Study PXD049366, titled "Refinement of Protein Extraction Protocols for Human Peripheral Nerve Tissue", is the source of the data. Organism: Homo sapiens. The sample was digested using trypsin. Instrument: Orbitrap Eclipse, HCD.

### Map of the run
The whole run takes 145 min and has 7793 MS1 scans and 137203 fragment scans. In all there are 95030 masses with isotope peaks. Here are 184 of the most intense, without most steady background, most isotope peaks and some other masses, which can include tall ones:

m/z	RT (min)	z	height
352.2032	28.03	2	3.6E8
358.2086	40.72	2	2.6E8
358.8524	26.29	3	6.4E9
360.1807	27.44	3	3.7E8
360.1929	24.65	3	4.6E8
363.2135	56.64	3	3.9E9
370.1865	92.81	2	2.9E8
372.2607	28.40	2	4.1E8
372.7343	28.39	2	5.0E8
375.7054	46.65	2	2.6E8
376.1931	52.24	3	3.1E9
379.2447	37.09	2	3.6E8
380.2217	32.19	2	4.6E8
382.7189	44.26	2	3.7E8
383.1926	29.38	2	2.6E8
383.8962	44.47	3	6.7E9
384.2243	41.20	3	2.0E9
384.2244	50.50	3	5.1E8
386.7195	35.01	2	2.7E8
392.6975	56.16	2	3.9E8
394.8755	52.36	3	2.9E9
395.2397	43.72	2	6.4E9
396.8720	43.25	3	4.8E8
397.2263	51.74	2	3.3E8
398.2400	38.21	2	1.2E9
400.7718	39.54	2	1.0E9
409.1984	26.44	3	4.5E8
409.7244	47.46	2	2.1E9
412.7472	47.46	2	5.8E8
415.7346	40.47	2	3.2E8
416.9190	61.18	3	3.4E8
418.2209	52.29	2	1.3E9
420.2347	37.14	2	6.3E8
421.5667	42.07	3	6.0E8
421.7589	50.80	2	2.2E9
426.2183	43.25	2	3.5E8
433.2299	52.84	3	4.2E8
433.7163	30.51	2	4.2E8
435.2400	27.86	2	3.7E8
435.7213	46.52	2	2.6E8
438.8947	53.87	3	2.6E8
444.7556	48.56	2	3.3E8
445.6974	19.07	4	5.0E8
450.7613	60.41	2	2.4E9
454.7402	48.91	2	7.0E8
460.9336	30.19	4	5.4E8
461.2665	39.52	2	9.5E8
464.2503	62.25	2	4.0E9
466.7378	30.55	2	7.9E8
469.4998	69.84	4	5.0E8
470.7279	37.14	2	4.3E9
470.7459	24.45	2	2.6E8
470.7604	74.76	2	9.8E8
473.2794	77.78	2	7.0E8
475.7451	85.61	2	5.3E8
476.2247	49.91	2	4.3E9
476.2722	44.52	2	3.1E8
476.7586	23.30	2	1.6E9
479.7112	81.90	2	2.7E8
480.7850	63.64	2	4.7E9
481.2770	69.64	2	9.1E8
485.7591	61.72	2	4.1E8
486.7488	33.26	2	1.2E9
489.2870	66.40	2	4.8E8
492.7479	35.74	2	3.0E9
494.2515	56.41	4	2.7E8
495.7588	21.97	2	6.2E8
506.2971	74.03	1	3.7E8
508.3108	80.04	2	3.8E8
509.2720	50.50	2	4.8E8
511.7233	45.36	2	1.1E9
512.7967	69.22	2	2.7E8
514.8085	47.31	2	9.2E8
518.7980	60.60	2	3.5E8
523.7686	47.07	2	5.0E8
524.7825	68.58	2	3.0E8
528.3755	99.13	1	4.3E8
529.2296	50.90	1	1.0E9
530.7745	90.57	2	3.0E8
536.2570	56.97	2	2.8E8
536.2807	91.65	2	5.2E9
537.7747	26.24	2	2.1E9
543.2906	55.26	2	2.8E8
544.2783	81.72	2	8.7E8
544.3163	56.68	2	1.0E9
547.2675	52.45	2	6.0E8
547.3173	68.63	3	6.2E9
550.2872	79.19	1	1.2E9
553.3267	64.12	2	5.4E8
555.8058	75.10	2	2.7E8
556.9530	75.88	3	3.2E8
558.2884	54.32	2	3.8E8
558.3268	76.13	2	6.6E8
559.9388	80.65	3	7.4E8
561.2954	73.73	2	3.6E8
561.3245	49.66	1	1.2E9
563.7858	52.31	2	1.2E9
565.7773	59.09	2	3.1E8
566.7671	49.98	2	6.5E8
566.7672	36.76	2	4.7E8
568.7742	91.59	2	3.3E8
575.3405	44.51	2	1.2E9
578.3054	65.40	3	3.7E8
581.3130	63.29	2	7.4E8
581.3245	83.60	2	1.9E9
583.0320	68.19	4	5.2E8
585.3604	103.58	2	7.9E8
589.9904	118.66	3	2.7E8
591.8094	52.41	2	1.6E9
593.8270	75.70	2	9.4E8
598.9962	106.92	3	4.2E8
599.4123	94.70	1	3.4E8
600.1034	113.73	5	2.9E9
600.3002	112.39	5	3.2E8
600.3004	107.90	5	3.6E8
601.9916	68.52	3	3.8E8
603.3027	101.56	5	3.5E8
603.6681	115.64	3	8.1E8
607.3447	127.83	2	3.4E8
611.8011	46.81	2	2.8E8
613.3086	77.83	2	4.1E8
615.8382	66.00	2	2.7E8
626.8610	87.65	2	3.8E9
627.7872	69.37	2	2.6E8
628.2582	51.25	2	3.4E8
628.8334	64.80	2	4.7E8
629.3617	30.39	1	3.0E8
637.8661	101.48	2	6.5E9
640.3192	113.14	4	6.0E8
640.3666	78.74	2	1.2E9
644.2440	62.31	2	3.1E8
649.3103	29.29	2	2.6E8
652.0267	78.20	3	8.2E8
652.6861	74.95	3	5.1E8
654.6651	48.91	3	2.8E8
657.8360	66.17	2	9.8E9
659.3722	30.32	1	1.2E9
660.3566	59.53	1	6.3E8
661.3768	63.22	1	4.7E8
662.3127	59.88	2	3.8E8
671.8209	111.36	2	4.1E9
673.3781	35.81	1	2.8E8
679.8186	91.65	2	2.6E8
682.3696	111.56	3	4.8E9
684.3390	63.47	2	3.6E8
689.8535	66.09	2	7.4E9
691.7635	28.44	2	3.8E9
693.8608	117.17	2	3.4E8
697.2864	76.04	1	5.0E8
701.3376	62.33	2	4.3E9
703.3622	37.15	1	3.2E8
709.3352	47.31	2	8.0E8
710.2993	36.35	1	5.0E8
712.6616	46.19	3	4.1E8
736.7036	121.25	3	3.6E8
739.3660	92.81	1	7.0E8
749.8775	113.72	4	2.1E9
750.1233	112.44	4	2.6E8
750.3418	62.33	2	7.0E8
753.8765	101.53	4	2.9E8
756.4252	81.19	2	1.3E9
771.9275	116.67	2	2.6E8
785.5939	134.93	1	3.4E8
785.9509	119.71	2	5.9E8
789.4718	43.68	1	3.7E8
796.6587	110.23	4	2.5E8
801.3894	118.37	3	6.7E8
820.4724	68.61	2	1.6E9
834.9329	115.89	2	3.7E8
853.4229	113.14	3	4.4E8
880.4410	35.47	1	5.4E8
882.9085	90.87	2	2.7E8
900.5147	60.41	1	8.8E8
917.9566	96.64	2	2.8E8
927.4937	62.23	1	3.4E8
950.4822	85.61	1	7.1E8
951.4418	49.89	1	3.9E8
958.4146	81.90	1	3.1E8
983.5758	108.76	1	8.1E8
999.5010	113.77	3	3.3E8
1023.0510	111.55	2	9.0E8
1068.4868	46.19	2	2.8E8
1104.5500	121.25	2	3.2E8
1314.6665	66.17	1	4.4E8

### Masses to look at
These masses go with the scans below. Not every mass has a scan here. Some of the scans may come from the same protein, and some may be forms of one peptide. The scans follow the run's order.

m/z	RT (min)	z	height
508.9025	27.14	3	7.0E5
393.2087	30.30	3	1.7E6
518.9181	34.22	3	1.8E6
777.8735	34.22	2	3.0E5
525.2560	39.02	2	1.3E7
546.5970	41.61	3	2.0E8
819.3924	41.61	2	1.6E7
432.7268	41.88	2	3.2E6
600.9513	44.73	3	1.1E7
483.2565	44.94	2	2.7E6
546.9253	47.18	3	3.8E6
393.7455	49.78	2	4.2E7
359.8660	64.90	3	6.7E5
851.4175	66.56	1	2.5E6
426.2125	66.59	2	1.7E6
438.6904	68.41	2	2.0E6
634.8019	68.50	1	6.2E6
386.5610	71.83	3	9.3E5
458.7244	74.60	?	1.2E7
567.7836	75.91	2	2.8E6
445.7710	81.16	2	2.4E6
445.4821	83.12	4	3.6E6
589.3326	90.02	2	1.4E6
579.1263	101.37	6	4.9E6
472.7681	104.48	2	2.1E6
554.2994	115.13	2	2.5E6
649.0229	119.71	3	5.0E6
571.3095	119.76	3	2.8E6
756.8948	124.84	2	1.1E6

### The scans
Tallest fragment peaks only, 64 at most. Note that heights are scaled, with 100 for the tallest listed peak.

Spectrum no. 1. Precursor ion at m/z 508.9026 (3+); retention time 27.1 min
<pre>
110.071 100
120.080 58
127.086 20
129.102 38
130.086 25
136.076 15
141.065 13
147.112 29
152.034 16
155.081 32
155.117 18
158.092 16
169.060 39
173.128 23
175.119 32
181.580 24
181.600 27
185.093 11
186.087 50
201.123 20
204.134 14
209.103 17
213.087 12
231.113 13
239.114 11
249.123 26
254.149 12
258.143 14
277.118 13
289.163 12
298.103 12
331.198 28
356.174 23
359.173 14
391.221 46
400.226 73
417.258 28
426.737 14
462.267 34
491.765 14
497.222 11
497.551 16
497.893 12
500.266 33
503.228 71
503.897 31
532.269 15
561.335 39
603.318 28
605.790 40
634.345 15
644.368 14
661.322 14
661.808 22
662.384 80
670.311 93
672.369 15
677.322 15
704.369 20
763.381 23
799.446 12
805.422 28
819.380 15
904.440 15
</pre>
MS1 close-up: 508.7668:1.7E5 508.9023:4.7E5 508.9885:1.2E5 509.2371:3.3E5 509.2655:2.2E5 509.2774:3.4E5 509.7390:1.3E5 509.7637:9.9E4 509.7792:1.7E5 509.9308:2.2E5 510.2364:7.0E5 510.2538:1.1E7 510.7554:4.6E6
Ranking:
1. GQEFEETTADNRK (high, 99%)
From: Myelin P2 protein (PMP2, P02689)
Peak identities: immonium F = 120.080, y1-H2O = 129.102, y1-NH3 = 130.086, y1 = 147.112, a2 = 158.092, b2-NH3 = 169.060, b2 = 186.087, b3-NH3 = 298.103, y3-NH3 = 400.226, y3 = 417.258, precursor-NH3+++ = 503.228, y5 = 603.318, y10++ = 605.790, y11-NH3++ = 661.808, y11++ = 670.311, y6 = 704.369, y7 = 805.422

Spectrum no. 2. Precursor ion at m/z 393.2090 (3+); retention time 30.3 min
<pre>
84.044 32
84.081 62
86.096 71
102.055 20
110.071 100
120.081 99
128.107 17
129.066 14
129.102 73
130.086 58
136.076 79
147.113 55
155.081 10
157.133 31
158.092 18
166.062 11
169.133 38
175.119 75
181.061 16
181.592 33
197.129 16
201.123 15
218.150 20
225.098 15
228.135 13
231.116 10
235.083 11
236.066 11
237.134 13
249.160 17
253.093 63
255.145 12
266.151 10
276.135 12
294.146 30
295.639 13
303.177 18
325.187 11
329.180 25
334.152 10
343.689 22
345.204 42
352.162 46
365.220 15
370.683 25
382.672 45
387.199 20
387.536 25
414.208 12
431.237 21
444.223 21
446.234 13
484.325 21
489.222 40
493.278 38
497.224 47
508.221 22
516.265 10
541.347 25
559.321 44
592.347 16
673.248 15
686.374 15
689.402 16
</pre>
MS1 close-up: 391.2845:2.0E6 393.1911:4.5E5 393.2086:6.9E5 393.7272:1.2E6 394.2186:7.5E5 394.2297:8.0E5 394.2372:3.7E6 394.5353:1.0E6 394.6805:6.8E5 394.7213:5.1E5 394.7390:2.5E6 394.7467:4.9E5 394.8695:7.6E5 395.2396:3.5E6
Ranking:
1. DHVHPVGAFAK (high, 99%)
From: CYFIP-related Rac1 interactor B (CYRIB, Q9NUQ9)
Peak identities: immonium K-NH3 = 84.081, immonium H = 110.071, immonium F = 120.081, y1-H2O = 129.102, y1-NH3 = 130.086, y1 = 147.113, y2-NH3 = 201.123, y2 = 218.150, a2 = 225.098, int(VGA) = 228.135, b2-H2O = 235.083, b2 = 253.093, int(GAF) = 276.135, int(PVGA) = 325.187, b3-H2O = 334.152, y7++ = 345.204, b3 = 352.162, y3 = 365.220, precursor-NH3+++ = 387.536, b4 = 489.222, y5 = 493.278, b10++ = 516.265, y6 = 592.347, y7 = 689.402

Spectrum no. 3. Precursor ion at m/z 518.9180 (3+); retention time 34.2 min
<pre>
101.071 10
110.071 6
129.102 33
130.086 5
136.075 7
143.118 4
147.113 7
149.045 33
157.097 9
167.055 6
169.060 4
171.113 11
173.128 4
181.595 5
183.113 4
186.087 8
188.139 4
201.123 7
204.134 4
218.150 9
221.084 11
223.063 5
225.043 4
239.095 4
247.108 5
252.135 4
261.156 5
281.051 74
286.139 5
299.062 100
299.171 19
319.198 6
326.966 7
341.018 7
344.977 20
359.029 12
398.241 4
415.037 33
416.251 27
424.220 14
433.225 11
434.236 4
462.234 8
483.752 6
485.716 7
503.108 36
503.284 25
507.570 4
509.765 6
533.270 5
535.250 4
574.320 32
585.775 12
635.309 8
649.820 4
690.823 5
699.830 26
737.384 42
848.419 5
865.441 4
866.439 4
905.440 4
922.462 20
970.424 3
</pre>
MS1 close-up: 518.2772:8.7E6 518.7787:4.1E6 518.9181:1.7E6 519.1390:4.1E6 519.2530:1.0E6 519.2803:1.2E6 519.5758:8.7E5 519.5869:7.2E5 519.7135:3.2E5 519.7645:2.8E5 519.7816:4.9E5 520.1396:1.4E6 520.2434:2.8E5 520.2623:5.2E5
Ranking:
1. GVEVTVGHEQEEGGK (high, 99%)
From: Glutamine amidotransferase-like class 1 domain-containing protein 3, mitochondrial (GATD3, P0DPI2)
Peak identities: immonium Q = 101.071, immonium H = 110.071, a2 = 129.102, y1-NH3 = 130.086, y1 = 147.113, b2 = 157.097, y2 = 204.134, y3 = 261.156, b3 = 286.139, y9++ = 485.716, y10++ = 535.250, y11++ = 585.775, y12++ = 635.309, y13-H2O++ = 690.823, y13++ = 699.830, y9 = 970.424
Apparently also in the isolation window: LGQYASPTAK, 2+, precursor 518.28. Ions: b2 = 171.113, y2 = 218.150, b3 = 299.171, y3 = 319.198, y4 = 416.251, b4 = 462.234, y5 = 503.284, b5 = 533.270, y6 = 574.320, y7 = 737.384, y8 = 865.441, y9 = 922.462

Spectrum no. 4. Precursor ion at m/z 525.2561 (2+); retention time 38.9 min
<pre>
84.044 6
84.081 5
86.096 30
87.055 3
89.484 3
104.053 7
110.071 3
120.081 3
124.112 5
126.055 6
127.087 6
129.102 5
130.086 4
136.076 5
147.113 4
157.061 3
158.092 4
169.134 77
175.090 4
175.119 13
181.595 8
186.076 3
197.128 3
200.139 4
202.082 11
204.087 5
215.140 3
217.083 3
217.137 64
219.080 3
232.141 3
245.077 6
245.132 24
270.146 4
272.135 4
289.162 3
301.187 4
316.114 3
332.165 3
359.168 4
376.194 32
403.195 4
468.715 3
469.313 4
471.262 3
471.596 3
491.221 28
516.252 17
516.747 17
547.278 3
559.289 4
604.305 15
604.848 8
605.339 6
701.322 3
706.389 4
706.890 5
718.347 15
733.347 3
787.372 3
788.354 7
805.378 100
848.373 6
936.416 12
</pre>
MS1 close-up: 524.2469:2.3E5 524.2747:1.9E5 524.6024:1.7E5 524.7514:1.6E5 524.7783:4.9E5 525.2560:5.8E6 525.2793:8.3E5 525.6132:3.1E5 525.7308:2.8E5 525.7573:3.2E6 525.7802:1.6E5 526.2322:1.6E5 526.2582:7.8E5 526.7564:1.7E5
Ranking:
1. LMSNLDSNR (high, 99%)
From: Protein S100-A4 (S100A4, P26447)
Peak identities: immonium L/I = 86.096, immonium N = 87.055, immonium M = 104.053, y1-NH3 = 158.092, y1 = 175.119, int(SN) = 202.082, a2 = 217.137, int(MS) = 219.080, b2 = 245.132, y2-NH3 = 272.135, y2 = 289.162, b3 = 332.165, y3-NH3 = 359.168, y3 = 376.194, y7++ = 403.195, y8++ = 468.715, y4 = 491.221, precursor-H2O++ = 516.252, precursor-NH3++ = 516.747, b5 = 559.289, y5 = 604.305, y6-NH3 = 701.322, y6 = 718.347, y7-H2O = 787.372, y7-NH3 = 788.354, y7 = 805.378, y8 = 936.416

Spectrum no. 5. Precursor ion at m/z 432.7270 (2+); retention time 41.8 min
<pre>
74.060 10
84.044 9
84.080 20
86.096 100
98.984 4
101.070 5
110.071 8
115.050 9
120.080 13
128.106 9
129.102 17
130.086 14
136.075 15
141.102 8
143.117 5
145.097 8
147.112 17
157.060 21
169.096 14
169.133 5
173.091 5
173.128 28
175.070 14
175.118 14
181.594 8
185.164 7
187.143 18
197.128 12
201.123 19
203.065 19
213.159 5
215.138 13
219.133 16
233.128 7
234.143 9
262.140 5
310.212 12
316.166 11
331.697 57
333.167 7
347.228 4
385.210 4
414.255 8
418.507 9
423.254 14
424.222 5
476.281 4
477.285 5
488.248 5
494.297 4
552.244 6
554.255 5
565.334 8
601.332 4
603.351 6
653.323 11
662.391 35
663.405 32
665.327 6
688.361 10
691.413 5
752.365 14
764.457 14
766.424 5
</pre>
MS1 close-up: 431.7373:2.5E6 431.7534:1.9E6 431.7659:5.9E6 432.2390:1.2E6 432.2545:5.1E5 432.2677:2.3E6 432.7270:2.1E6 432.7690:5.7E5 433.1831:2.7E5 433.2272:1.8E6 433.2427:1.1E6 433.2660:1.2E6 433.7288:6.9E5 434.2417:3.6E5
Ranking:
1. SDPAFISK (high, 99%)
From: Heparin cofactor 2 (SERPIND1, P05546)
Peak identities: immonium K-NH3 = 84.080, immonium L/I = 86.096, immonium F = 120.080, y1-H2O = 129.102, y1-NH3 = 130.086, y1 = 147.112, a2 = 175.070, b2 = 203.065, y2 = 234.143, int(PAF) = 316.166, y6++ = 331.697, y3 = 347.228, y4-H2O = 476.281, y4 = 494.297, y5 = 565.334, y6 = 662.391

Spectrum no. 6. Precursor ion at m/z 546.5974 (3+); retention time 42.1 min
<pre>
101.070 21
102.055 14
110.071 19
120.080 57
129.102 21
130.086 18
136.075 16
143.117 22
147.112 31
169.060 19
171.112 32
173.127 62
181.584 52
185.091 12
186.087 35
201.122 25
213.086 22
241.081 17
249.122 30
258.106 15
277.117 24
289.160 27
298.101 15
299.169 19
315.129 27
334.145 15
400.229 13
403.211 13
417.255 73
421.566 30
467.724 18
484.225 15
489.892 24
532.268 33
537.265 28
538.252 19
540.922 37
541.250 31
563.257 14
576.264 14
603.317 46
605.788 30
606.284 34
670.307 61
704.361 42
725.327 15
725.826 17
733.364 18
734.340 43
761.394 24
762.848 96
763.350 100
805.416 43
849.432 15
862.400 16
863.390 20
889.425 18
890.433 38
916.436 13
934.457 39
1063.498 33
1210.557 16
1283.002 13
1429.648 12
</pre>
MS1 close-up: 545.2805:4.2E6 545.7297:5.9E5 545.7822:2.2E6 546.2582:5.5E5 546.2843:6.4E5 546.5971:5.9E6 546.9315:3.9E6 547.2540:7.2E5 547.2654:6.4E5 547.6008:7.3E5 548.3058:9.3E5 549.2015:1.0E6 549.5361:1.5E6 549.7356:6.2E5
Against scan 1, the neutral mass is about 113.08 Da heavier. Shared peaks include that scan's y1, y3, y5, y6, y7, y10++ and y11++. Shifted by that mass: that scan's b2 to 299.169 (b3 here).
Ranking:
1. LGQEFEETTADNRK (high, 99%)
From: Myelin P2 protein (PMP2, P02689)
Peak identities: immonium Q = 101.070, immonium E = 102.055, immonium F = 120.080, y1-H2O = 129.102, y1-NH3 = 130.086, a2 = 143.117, y1 = 147.112, b2 = 171.112, int(GQ) = 186.087, int(EF-CO) = 249.122, int(QE) = 258.106, int(EF) = 277.117, b3 = 299.169, int(GQE) = 315.129, y3-NH3 = 400.229, y7++ = 403.211, y3 = 417.255, y8++ = 467.724, y12+++ = 489.892, precursor-NH3+++ = 540.922, y5 = 603.317, y10++ = 605.788, y10++ isotope = 606.284, y11++ = 670.307, y6 = 704.361, y12-H2O++ = 725.327, y12-NH3++ = 725.826, y12++ = 734.340, y13++ = 762.848, y13++ isotope = 763.350, y7 = 805.416, y8-H2O = 916.436, y8 = 934.457, y9 = 1063.498, y10 = 1210.557

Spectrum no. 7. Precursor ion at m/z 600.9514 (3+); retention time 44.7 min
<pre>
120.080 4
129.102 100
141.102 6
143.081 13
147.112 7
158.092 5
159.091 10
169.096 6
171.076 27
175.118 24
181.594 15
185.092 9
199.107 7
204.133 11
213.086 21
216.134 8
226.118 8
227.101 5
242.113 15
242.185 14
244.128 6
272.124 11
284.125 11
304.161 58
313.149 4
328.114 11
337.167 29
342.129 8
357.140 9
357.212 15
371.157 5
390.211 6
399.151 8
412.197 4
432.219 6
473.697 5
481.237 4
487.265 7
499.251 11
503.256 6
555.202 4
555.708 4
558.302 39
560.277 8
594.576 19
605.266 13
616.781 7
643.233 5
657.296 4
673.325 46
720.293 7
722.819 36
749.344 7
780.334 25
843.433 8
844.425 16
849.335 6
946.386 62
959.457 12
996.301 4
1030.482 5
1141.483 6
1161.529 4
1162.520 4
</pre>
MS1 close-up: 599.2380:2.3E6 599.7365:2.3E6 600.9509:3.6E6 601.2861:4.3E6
Ranking:
1. IKDPDASKPEDWDER (high, 99%)
From: Calreticulin (CALR, P27797)
Peak identities: y1-NH3 = 158.092, immonium W = 159.091, y1 = 175.118, b2 = 242.185, int(PDA) = 284.125, y2 = 304.161, int(DPD) = 328.114, int(PED) = 342.129, b3 = 357.212, int(PDAS) = 371.157, int(DPDA) = 399.151, y7++ = 473.697, int(PDASK) = 499.251, y4 = 605.266, y10++ = 616.781, int(PEDWD) = 643.233, y5 = 720.293, y12++ = 722.819, b13++ = 749.344, y13++ = 780.334, y6 = 849.335, y7 = 946.386

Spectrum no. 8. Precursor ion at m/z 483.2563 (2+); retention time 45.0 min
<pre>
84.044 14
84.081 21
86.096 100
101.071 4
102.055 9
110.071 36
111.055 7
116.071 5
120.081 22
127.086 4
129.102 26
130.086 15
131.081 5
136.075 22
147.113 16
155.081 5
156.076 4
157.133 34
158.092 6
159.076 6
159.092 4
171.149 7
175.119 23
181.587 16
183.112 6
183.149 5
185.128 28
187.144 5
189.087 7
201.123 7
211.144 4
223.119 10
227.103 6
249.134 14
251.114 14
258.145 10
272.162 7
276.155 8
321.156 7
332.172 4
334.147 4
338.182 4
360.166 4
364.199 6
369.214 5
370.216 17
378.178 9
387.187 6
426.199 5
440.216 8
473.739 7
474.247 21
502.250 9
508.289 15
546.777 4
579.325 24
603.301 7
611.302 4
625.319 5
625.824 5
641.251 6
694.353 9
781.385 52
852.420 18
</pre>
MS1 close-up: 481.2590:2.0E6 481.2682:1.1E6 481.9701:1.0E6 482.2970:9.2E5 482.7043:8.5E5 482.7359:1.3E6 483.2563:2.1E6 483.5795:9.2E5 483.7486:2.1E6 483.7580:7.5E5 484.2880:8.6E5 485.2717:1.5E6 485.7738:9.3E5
Ranking:
1. LASDAGLYR (high, 99%)
From: Versican core protein (VCAN, P13611)
Peak identities: immonium L/I = 86.096, int(AS-CO) = 131.081, immonium Y = 136.075, a2 = 157.133, y1-NH3 = 158.092, int(AS) = 159.076, y1 = 175.119, b2 = 185.128, b3 = 272.162, y2-NH3 = 321.156, y2 = 338.182, b4 = 387.187, b5-H2O = 440.216, precursor-H2O++ = 474.247, y4 = 508.289, y5 = 579.325, y6 = 694.353, y7 = 781.385, y8 = 852.420

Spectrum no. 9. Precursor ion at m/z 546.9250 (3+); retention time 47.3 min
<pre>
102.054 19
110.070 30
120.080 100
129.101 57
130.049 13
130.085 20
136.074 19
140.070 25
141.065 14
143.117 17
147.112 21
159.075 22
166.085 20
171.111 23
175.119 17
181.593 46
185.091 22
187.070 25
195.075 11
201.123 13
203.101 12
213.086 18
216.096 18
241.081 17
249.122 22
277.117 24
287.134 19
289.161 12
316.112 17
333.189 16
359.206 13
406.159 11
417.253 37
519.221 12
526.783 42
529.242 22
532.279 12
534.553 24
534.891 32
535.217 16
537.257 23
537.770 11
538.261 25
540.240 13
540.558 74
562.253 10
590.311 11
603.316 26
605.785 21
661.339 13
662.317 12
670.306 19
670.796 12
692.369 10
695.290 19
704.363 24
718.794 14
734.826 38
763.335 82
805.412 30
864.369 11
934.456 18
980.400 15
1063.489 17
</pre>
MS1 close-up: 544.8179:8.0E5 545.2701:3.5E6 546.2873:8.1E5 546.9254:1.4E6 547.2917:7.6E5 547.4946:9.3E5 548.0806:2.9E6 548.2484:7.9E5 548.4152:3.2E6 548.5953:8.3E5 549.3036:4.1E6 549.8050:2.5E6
Against scan 6, this peptide measures about 0.98 Da heavier. Recurring here: scan 6's y3, y5, y6, y7, y8, y9, y10++ and y11++. Shifted by that mass, divided by the ion's charge: scan 6's y12++ to 734.826, y13++ to 763.335.
Ranking:
1. LGQ[+0.9840]EFEETTADNRK (high, 98%)
From: Myelin P2 protein (PMP2, P02689)
Peak identities: immonium E = 102.054, immonium F = 120.080, y1-H2O = 129.101, y1-NH3 = 130.085, a2 = 143.117, y1 = 147.112, b2 = 171.111, int(GQ[+0.9840]E) = 316.112, int(Q[+0.9840]EF) = 406.159, y3 = 417.253, y4 = 532.279, y5 = 603.316, y10++ = 605.785, y11++ = 670.306, y6 = 704.363, y12++ = 734.826, y13++ = 763.335, y7 = 805.412, y8 = 934.456, y9 = 1063.489

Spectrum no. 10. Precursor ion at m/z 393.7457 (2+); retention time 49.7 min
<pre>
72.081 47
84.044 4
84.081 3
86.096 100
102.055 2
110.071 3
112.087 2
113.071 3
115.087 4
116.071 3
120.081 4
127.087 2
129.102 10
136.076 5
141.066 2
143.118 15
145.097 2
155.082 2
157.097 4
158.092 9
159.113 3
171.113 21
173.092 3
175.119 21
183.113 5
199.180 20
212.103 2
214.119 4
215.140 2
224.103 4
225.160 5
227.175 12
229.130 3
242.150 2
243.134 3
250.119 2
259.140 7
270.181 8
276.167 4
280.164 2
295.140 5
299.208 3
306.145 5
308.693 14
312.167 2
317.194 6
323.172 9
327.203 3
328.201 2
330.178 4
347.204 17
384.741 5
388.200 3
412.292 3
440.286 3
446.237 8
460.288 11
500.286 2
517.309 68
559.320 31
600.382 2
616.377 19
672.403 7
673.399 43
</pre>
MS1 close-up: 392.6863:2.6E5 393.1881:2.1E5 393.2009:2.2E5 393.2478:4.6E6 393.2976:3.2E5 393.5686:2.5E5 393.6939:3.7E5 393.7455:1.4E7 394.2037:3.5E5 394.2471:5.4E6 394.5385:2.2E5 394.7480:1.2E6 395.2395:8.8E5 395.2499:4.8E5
Ranking:
1. LGVGLATR (high, 99%)
From: Myelin P2 protein (PMP2, P02689)
Peak identities: immonium V = 72.081, immonium L/I = 86.096, immonium R-NH3 = 112.087, int(GV-CO) = 129.102, a2 = 143.118, int(AT-CO) = 145.097, int(AT-H2O) = 155.082, int(GV) = 157.097, y1-NH3 = 158.092, b2 = 171.113, int(AT) = 173.092, y1 = 175.119, int(GVG) = 214.119, int(GLA) = 242.150, y2-NH3 = 259.140, b3 = 270.181, y2 = 276.167, a4 = 299.208, y6++ = 308.693, b4 = 327.203, y7-H2O++ = 328.201, y3-NH3 = 330.178, y3 = 347.204, precursor-H2O++ = 384.741, a5 = 412.292, b5 = 440.286, y4 = 460.288, y5-NH3 = 500.286, y5 = 517.309, y6 = 616.377, y7 = 673.399

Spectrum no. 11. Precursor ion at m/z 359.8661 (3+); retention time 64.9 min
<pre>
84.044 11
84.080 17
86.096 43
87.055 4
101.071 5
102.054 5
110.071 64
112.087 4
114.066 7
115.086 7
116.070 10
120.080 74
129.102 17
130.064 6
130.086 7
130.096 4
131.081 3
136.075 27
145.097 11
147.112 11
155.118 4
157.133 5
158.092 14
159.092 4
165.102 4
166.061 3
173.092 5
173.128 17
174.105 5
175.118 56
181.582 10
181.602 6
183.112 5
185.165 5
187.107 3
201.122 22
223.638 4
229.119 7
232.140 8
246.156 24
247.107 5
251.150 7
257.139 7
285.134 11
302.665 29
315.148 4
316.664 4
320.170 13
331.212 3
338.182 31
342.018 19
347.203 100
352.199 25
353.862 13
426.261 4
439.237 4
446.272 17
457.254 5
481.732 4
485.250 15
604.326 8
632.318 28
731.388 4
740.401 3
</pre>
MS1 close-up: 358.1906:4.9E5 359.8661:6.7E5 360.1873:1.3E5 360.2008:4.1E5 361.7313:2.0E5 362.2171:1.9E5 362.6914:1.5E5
Ranking:
1. SLHFFVTAR (high, 99%)
From: Coagulation factor XIII A chain (F13A1, P00488)
Peak identities: immonium L/I = 86.096, immonium H = 110.071, immonium R-NH3 = 112.087, immonium F = 120.080, int(TA-CO) = 145.097, y1-NH3 = 158.092, y3-H2O++ = 165.102, int(TA) = 173.092, a2 = 173.128, y3++ = 174.105, y1 = 175.118, b2-H2O = 183.112, b2 = 201.122, y4++ = 223.638, y2 = 246.156, int(LH) = 251.150, int(HF-CO) = 257.139, int(HF) = 285.134, b5++ = 316.664, b3-H2O = 320.170, b3 = 338.182, y3 = 347.203, precursor-H2O+++ = 353.862, y7++ = 439.237, y4 = 446.272, a4 = 457.254, b4 = 485.250, a5 = 604.326, b5 = 632.318, b6 = 731.388, y6 = 740.401

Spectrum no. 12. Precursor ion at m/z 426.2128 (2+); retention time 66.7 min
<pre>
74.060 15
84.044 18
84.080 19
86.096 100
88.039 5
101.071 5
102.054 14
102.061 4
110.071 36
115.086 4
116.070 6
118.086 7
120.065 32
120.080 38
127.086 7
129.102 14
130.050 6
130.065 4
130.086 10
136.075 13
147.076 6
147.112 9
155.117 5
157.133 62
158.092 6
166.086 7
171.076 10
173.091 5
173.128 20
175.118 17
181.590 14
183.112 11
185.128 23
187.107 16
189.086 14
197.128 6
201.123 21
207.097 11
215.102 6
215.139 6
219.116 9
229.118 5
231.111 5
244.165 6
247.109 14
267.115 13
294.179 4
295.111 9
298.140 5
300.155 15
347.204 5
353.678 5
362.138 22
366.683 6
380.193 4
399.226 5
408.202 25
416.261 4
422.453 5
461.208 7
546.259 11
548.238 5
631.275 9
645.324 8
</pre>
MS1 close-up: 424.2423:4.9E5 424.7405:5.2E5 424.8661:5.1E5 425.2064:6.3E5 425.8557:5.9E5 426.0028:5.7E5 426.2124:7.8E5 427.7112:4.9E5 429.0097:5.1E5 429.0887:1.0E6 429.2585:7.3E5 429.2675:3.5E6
Ranking:
1. ALDVM[+15.9949]VST (high, 99%)
From: Protein S100-A4 (S100A4, P26447)
Peak identities: immonium T = 74.060, immonium L/I = 86.096, immonium D = 88.039, y1-H2O = 102.054, y1 = 120.065, a2 = 157.133, b2 = 185.128, y2-H2O = 189.086, y2 = 207.097, b3 = 300.155, int(DVM[+15.9949]) = 362.138, b4 = 399.226, int(DVM[+15.9949]V) = 461.208, b5 = 546.259, b6 = 645.324

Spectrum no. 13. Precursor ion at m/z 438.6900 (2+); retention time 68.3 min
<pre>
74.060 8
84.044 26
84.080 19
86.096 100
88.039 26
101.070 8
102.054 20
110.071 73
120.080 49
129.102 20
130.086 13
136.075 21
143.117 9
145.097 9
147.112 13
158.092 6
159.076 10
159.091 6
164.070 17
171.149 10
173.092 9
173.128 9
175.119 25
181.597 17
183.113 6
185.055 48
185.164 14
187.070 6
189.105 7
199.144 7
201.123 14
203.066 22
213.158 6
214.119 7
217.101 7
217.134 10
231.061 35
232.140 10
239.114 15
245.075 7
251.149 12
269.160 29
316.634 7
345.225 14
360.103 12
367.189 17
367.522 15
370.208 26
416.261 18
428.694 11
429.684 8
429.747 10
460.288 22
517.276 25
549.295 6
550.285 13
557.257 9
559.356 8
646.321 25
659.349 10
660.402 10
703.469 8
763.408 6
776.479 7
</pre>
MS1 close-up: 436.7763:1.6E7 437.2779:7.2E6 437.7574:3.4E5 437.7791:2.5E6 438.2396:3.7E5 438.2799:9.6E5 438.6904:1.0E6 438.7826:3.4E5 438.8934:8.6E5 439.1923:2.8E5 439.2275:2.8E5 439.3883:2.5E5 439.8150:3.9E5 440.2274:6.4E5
Ranking:
1. DDEFTHL (fairly high, 90%)
From: Calreticulin (CALR, P27797)
Peak identities: immonium T = 74.060, immonium E-H2O = 84.044, immonium L/I = 86.096, a1 = 88.039, immonium E = 102.054, immonium H = 110.071, immonium F = 120.080, a2 = 203.066, b2 = 231.061, int(TH) = 239.114, int(DE) = 245.075, y2-H2O = 251.149, y2 = 269.160, b3 = 360.103, y3 = 370.208, precursor-H2O++ = 429.684, y4 = 517.276, y5 = 646.321

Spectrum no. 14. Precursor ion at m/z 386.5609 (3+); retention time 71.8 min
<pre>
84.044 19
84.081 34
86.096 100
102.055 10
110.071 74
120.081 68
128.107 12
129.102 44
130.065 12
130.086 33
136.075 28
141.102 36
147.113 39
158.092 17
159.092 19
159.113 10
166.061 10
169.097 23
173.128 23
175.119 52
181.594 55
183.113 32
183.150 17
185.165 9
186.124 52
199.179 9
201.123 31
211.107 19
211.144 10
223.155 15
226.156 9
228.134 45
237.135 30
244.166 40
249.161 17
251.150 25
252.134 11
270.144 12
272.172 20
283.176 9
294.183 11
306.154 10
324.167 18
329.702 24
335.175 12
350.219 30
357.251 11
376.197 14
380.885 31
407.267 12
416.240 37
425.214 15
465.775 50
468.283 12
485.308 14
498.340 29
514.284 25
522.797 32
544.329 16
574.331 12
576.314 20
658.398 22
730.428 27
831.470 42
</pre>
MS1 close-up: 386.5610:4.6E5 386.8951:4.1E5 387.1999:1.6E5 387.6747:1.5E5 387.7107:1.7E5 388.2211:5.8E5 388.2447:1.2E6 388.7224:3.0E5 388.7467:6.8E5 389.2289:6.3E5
Ranking:
1. LNVTSVHLFK (high, 99%)
From: Coagulation factor XIII A chain (F13A1, P00488)
Peak identities: immonium K-NH3 = 84.081, immonium L/I = 86.096, immonium H = 110.071, immonium F = 120.081, y1-H2O = 129.102, y1-NH3 = 130.086, y1 = 147.113, b2-NH3 = 211.107, b2 = 228.134, y2 = 294.183, int(SVH-H2O) = 306.154, int(SVH) = 324.167, int(VHL) = 350.219, precursor-NH3+++ = 380.885, y3 = 407.267, y7++ = 416.240, int(TSVH) = 425.214, y8++ = 465.775, y9-NH3++ = 514.284, y9++ = 522.797, y4 = 544.329, y6 = 730.428, y7 = 831.470

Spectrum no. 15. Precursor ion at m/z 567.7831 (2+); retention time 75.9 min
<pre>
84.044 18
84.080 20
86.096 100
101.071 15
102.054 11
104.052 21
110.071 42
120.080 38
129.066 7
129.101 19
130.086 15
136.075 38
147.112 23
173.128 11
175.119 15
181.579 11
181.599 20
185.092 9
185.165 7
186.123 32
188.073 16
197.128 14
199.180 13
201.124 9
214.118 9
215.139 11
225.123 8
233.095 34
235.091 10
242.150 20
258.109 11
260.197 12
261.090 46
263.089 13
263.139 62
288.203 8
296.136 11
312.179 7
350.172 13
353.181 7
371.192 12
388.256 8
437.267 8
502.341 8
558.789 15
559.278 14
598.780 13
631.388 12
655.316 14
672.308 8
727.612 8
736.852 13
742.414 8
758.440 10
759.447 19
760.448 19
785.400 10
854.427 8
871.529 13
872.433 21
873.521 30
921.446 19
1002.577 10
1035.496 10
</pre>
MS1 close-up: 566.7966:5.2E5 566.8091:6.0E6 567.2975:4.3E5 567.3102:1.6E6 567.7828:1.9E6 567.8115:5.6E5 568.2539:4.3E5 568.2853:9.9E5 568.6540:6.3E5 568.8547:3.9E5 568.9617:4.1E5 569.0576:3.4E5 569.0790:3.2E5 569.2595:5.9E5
Ranking:
1. NVTGHYISPF (low, 40%)
From: Inorganic pyrophosphatase 2, mitochondrial (PPA2, Q9H2U2), if the peptide is right
Peak identities: immonium L/I = 86.096, immonium H = 110.071, immonium F = 120.080, immonium Y = 136.075, a2 = 186.123, b2 = 214.118, y2 = 263.139, int(TGH) = 296.136, y3 = 350.172, precursor-NH3++ = 559.278, b6 = 672.308, b7 = 785.400, b8-H2O = 854.427, b8 = 872.433, y8 = 921.446

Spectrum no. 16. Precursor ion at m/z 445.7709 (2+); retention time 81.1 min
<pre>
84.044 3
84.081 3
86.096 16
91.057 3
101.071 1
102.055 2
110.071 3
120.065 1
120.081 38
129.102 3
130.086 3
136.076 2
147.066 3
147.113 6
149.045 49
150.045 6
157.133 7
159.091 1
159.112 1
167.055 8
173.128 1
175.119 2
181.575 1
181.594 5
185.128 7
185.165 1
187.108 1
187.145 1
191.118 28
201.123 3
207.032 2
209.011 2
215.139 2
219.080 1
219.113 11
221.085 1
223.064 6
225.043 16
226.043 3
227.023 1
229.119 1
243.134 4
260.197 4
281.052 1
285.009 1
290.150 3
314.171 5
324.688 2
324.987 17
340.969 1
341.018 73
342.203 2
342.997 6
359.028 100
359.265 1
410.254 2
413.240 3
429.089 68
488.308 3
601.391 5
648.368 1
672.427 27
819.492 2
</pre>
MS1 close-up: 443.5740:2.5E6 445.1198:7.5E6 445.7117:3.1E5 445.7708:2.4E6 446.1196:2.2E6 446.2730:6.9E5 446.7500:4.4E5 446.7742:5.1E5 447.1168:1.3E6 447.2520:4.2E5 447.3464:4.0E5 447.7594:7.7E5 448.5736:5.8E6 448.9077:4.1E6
Ranking:
1. AFALEVIK (high, 99%)
From: Inorganic pyrophosphatase 2, mitochondrial (PPA2, Q9H2U2)
Peak identities: immonium E-H2O = 84.044, immonium K-NH3 = 84.081, immonium L/I = 86.096, immonium E = 102.055, immonium F = 120.081, y1-H2O = 129.102, y1-NH3 = 130.086, y1 = 147.113, a2 = 191.118, b2 = 219.113, y2 = 260.197, b3 = 290.150, int(ALE) = 314.171, int(LEV) = 342.203, y3 = 359.265, y7++ = 410.254, int(ALEV) = 413.240, y4 = 488.308, y5 = 601.391, y6 = 672.427, y7 = 819.492

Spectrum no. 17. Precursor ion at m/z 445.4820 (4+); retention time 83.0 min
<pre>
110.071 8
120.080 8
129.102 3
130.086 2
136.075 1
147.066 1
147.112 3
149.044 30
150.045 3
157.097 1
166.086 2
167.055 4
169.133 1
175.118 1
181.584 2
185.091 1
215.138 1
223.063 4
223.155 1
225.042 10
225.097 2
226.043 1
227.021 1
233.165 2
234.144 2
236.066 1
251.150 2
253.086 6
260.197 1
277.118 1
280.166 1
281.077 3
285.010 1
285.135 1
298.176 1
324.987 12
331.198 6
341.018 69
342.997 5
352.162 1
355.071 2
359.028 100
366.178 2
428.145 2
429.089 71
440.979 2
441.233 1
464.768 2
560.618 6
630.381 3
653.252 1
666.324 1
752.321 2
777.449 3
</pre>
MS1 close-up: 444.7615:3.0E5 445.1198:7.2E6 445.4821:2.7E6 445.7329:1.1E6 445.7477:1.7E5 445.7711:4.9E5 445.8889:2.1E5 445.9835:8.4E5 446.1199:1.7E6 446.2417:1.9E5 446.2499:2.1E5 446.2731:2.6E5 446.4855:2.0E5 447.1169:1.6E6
Ranking:
1. VDHLDGDVFHLTVPSK (fairly high, 90%)
From: Versican core protein (VCAN, P13611)
Peak identities: immonium H = 110.071, immonium F = 120.080, y1-H2O = 129.102, y1-NH3 = 130.086, y1 = 147.112, y3-H2O++ = 157.097, y2 = 234.144, y3 = 331.198, b3 = 352.162, precursor-H2O++++ = 440.979, precursor-H2O++++ isotope = 441.233, y8++ = 464.768, y15+++ = 560.618, b12-H2O++ = 666.324, b7 = 752.321

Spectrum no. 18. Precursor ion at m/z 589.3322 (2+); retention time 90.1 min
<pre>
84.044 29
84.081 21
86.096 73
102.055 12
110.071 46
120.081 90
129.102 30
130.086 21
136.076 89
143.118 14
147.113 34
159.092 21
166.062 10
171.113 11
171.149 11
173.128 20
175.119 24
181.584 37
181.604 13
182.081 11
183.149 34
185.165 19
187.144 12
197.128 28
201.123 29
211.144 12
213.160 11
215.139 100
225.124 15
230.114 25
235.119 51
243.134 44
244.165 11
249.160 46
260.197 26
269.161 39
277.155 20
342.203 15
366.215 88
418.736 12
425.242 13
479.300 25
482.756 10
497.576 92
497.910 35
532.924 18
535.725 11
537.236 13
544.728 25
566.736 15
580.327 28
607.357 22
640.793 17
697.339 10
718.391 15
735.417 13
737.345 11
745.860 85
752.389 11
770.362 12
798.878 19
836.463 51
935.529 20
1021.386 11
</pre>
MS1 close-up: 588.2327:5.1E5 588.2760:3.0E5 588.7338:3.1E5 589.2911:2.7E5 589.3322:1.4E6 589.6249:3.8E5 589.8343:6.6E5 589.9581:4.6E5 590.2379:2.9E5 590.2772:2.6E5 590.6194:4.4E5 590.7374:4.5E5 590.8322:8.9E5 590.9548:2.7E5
Ranking:
1. ELVTQQLPHL (high, 99%)
From: Protein S100-A13 (S100A13, Q99584)
Peak identities: immonium E-H2O = 84.044, immonium L/I = 86.096, a1 = 102.055, immonium H = 110.071, a2 = 215.139, b2-H2O = 225.124, b2 = 243.134, y2 = 269.161, b3 = 342.203, y3 = 366.215, y7++ = 418.736, b4-H2O = 425.242, y4 = 479.300, precursor-H2O++ = 580.327, y5 = 607.357, y6-NH3 = 718.391, y6 = 735.417, y7 = 836.463, y8 = 935.529

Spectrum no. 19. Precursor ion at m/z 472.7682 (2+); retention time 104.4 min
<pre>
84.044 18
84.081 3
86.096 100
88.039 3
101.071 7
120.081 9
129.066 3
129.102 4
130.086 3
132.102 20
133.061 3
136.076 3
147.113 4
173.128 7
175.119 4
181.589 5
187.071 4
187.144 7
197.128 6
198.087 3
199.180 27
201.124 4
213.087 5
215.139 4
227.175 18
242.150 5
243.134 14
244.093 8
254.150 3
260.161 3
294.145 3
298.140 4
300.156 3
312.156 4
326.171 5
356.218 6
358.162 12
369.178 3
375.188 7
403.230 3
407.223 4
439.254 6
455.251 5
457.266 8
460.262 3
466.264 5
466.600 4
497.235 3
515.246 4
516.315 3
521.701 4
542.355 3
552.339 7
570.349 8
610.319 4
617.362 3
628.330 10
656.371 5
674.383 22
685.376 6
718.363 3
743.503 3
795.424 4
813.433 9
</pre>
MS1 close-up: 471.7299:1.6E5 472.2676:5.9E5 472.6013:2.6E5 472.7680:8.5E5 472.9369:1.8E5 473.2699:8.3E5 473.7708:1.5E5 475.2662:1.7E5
Ranking:
1. LLETIDQL (high, 99%)
From: Alpha-actinin-1 (ACTN1, P12814) (or a close relative)
Peak identities: immonium E-H2O = 84.044, immonium L/I = 86.096, immonium D = 88.039, immonium Q = 101.071, y1 = 132.102, int(TI-CO) = 187.144, int(TI-H2O) = 197.128, a2 = 199.180, int(TI) = 215.139, b2 = 227.175, y2-H2O = 242.150, y2-NH3 = 243.134, int(DQ) = 244.093, y2 = 260.161, b3 = 356.218, y3-NH3 = 358.162, y3 = 375.188, b4-H2O = 439.254, b4 = 457.266, a5 = 542.355, b5-H2O = 552.339, b5 = 570.349, b6 = 685.376, y6 = 718.363, b7-H2O = 795.424, b7 = 813.433

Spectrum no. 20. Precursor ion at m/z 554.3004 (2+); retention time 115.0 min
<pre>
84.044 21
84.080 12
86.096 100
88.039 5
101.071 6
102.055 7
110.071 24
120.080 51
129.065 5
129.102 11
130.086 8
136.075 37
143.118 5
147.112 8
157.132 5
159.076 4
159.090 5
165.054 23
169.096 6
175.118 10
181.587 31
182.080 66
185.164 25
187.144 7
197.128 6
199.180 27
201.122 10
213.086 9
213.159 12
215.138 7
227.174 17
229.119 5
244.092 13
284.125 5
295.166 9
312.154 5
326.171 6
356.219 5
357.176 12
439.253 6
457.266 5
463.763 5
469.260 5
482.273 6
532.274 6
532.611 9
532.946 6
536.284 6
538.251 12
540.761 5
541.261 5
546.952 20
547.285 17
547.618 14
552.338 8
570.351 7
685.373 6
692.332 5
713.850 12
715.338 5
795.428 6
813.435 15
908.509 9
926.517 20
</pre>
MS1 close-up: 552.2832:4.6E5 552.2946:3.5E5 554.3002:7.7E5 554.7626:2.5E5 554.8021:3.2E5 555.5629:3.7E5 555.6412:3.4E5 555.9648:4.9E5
Against scan 19, the neutral mass is about 163.06 Da heavier. Recurring here: that scan's b2, b3, b4, b5, b6 and b7. Moved by the same mass: scan 19's y1 to 295.166 (y2 here), y3 to 538.251 (y4 here).
Ranking:
1. LLETIDQLY (high, 99%)
From: Alpha-actinin-1 (ACTN1, P12814)
Peak identities: immonium E-H2O = 84.044, immonium L/I = 86.096, immonium D = 88.039, immonium Q = 101.071, immonium E = 102.055, immonium Y = 136.075, y1 = 182.080, int(TI-CO) = 187.144, int(TI-H2O) = 197.128, a2 = 199.180, int(ID-CO) = 201.122, int(TI) = 215.138, b2 = 227.174, int(ID) = 229.119, int(DQ) = 244.092, y2 = 295.166, b3 = 356.219, int(IDQ) = 357.176, b4-H2O = 439.253, b4 = 457.266, y4 = 538.251, b5-H2O = 552.338, b5 = 570.351, b6 = 685.373, b7-H2O = 795.428, b7 = 813.435, b8-H2O = 908.509, b8 = 926.517

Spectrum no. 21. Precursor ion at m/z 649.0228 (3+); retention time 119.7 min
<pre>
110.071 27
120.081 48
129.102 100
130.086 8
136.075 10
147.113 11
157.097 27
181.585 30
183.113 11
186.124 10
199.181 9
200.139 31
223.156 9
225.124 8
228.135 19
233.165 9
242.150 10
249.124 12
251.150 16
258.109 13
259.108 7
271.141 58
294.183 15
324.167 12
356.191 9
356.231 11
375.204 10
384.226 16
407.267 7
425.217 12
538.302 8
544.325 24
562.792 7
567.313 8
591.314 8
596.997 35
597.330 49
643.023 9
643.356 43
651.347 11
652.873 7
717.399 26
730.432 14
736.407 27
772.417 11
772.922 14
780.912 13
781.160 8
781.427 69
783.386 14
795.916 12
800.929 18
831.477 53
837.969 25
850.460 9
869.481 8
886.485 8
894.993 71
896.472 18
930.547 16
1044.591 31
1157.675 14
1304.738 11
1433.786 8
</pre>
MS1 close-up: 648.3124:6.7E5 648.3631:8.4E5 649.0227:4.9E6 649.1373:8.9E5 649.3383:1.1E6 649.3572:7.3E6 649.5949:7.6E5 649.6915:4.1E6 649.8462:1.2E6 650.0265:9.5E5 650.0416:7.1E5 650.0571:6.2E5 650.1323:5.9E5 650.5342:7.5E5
Compared with scan 14, the neutral mass is about 787.39 Da heavier. The peaks in common include scan 14's y1, y2, y3, y4, y6 and y7.
Ranking:
1. GVNLQEFLNVTSVHLFK (high, 99%)
From: Coagulation factor XIII A chain (F13A1, P00488)
Peak identities: immonium H = 110.071, immonium F = 120.081, a2 = 129.102, y1-NH3 = 130.086, y1 = 147.113, b2 = 157.097, int(NL-CO) = 200.139, int(HL-CO) = 223.156, int(NL) = 228.135, int(LQ) = 242.150, int(HL) = 251.150, int(QE) = 258.109, b3 = 271.141, y2 = 294.183, int(SVH) = 324.167, a4 = 356.231, int(FLN) = 375.204, b4 = 384.226, y3 = 407.267, int(TSVH) = 425.217, y4 = 544.325, y15+++ = 596.997, y15+++ isotope = 597.330, precursor-H2O+++ = 643.023, precursor-NH3+++ = 643.356, y11++ = 652.873, y12++ = 717.399, y6 = 730.432, y13-H2O++ = 772.417, y13-NH3++ = 772.922, y13++ = 781.427, y7 = 831.477, y14++ = 837.969, y15-NH3++ = 886.485, y15++ = 894.993, y8 = 930.547, y9 = 1044.591, y10 = 1157.675, y11 = 1304.738, y12 = 1433.786

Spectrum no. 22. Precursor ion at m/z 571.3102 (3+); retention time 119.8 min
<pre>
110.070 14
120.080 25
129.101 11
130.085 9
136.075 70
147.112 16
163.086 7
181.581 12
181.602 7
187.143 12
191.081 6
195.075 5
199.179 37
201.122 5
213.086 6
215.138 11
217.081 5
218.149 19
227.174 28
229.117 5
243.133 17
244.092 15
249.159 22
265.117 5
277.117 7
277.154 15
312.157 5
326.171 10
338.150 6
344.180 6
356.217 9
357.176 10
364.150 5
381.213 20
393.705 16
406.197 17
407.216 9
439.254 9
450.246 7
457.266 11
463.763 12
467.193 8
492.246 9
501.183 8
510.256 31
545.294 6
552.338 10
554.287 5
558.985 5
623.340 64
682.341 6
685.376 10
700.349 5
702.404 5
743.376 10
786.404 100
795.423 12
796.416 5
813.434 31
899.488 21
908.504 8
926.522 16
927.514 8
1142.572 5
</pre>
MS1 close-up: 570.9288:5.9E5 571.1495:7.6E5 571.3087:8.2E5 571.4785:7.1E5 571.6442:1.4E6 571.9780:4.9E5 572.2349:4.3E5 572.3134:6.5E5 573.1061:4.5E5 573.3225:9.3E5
Against scan 20, the neutral mass is about 604.32 Da heavier. Recurring here: that scan's b2, b3, b4, b6, b7 and b8. Moved by the same mass: that scan's y1 to 786.404 (y6 here), y2 to 899.488 (y7 here), y4 to 1142.572 (y9 here).
Ranking:
1. LLETIDQLYLEYAK (high, 99%)
From: Alpha-actinin-1 (ACTN1, P12814)
Peak identities: y1-H2O = 129.101, y1-NH3 = 130.085, immonium Y = 136.075, y1 = 147.112, int(TI-CO) = 187.143, a2 = 199.179, y2-NH3 = 201.122, int(TI) = 215.138, y2 = 218.149, b2 = 227.174, int(ID) = 229.117, int(LE) = 243.133, int(DQ) = 244.092, int(LY-CO) = 249.159, int(LY) = 277.154, int(LET-H2O) = 326.171, int(LET) = 344.180, b3 = 356.217, int(IDQ) = 357.176, int(EYA) = 364.150, y3 = 381.213, y6++ = 393.705, int(YLE) = 406.197, b4-H2O = 439.254, y7++ = 450.246, b4 = 457.266, y4-H2O = 492.246, y4 = 510.256, b5-H2O = 552.338, y5 = 623.340, b6 = 685.376, y12++ = 743.376, y6 = 786.404, b7-H2O = 795.423, b7-NH3 = 796.416, b7 = 813.434, y7 = 899.488, b8-H2O = 908.504, b8 = 926.522, y9 = 1142.572

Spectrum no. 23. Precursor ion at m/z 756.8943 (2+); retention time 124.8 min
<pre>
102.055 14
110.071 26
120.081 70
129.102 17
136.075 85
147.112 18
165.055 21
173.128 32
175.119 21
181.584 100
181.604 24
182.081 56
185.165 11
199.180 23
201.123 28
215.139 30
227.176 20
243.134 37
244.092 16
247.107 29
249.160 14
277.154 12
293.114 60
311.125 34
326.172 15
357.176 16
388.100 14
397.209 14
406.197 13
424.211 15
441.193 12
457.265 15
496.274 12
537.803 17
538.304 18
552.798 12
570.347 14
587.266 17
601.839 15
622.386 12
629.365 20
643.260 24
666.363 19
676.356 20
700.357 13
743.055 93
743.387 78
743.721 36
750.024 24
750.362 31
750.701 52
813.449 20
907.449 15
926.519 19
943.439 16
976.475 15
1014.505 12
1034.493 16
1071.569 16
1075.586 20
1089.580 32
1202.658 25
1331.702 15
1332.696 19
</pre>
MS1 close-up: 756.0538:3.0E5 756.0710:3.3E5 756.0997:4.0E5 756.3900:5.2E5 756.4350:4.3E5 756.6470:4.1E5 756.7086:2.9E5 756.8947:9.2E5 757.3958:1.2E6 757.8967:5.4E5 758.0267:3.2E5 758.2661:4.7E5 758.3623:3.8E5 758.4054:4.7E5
Against scan 22, the neutral mass is about 199.13 Da lighter. Recurring here: that scan's b2, b4, b7 and b8. Moved by the same mass: scan 22's y3 to 182.081 (y1 here), y4 to 311.125 (y2 here), y5 to 424.211 (y3 here), y6 to 587.266 (y4 here), y7 to 700.357 (y5 here).
Ranking:
1. LLETIDQLYLEY (high, 99%)
From: Alpha-actinin-1 (ACTN1, P12814)
Peak identities: immonium E = 102.055, immonium Y = 136.075, y1 = 182.081, a2 = 199.180, b2 = 227.176, y2-H2O = 293.114, y2 = 311.125, int(IDQ) = 357.176, y3-H2O = 406.197, y3 = 424.211, b4 = 457.265, b5 = 570.347, y4 = 587.266, y5 = 700.357, b7 = 813.449, b8 = 926.519, y7 = 943.439, b9-H2O = 1071.569, b9 = 1089.580, b10 = 1202.658, b11 = 1331.702, b11 isotope = 1332.696

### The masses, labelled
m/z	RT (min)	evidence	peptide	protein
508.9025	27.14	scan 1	GQEFEETTADNRK	PMP2
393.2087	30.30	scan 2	DHVHPVGAFAK	CYRIB
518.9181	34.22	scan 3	GVEVTVGHEQEEGGK	GATD3
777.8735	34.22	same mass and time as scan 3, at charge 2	GVEVTVGHEQEEGGK	GATD3
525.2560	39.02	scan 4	LMSNLDSNR	S100A4
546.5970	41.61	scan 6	LGQEFEETTADNRK	PMP2
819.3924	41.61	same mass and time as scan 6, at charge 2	LGQEFEETTADNRK	PMP2
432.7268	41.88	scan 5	SDPAFISK	SERPIND1
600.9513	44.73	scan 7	IKDPDASKPEDWDER	CALR
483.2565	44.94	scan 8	LASDAGLYR	VCAN
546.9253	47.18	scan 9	LGQ[+0.9840]EFEETTADNRK	PMP2
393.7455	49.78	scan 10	LGVGLATR	PMP2
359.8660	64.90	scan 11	SLHFFVTAR	F13A1
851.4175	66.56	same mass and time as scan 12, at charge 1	ALDVM[+15.9949]VST	S100A4
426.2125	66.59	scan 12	ALDVM[+15.9949]VST	S100A4
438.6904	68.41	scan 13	DDEFTHL	CALR
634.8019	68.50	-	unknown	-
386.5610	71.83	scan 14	LNVTSVHLFK	F13A1
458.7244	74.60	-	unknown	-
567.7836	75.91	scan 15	NVTGHYISPF (only a guess)	PPA2, if the peptide is right
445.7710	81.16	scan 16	AFALEVIK	PPA2
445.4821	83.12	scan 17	VDHLDGDVFHLTVPSK	VCAN
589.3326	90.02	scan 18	ELVTQQLPHL	S100A13
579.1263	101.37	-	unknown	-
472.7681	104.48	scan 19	LLETIDQL	ACTN1 (or a close relative)
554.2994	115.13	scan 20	LLETIDQLY	ACTN1
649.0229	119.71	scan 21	GVNLQEFLNVTSVHLFK	F13A1
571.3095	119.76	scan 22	LLETIDQLYLEYAK	ACTN1
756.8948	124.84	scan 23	LLETIDQLYLEY	ACTN1

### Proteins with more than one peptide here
- Scans 1, 6, 9 and 10: 3 peptides of Myelin P2 protein (PMP2, P02689). These scans cover residues 24-31 and 67-80 of its 132 residues.
- Scans 4 and 12: 2 peptides of Protein S100-A4 (S100A4, P26447). These scans cover residues 8-15 and 58-66 of its 101 residues.
- Scans 7 and 13: 2 peptides of Calreticulin (CALR, P27797). These scans cover residues 165-171 and 208-222 of its 417 residues.
- Scans 8 and 17: 2 peptides of Versican core protein (VCAN, P13611). These scans cover residues 121-129 and 245-260 of its 3396 residues.
- Scans 11, 14 and 21: 3 peptides of Coagulation factor XIII A chain (F13A1, P00488). These scans cover residues 39-55 and 604-612 of its 732 residues.
- Scans 19, 20, 22 and 23: 4 peptides of Alpha-actinin-1 (ACTN1, P12814). These scans cover residues 503-516 of its 892 residues. 1 of the peptides could also come from a close relative.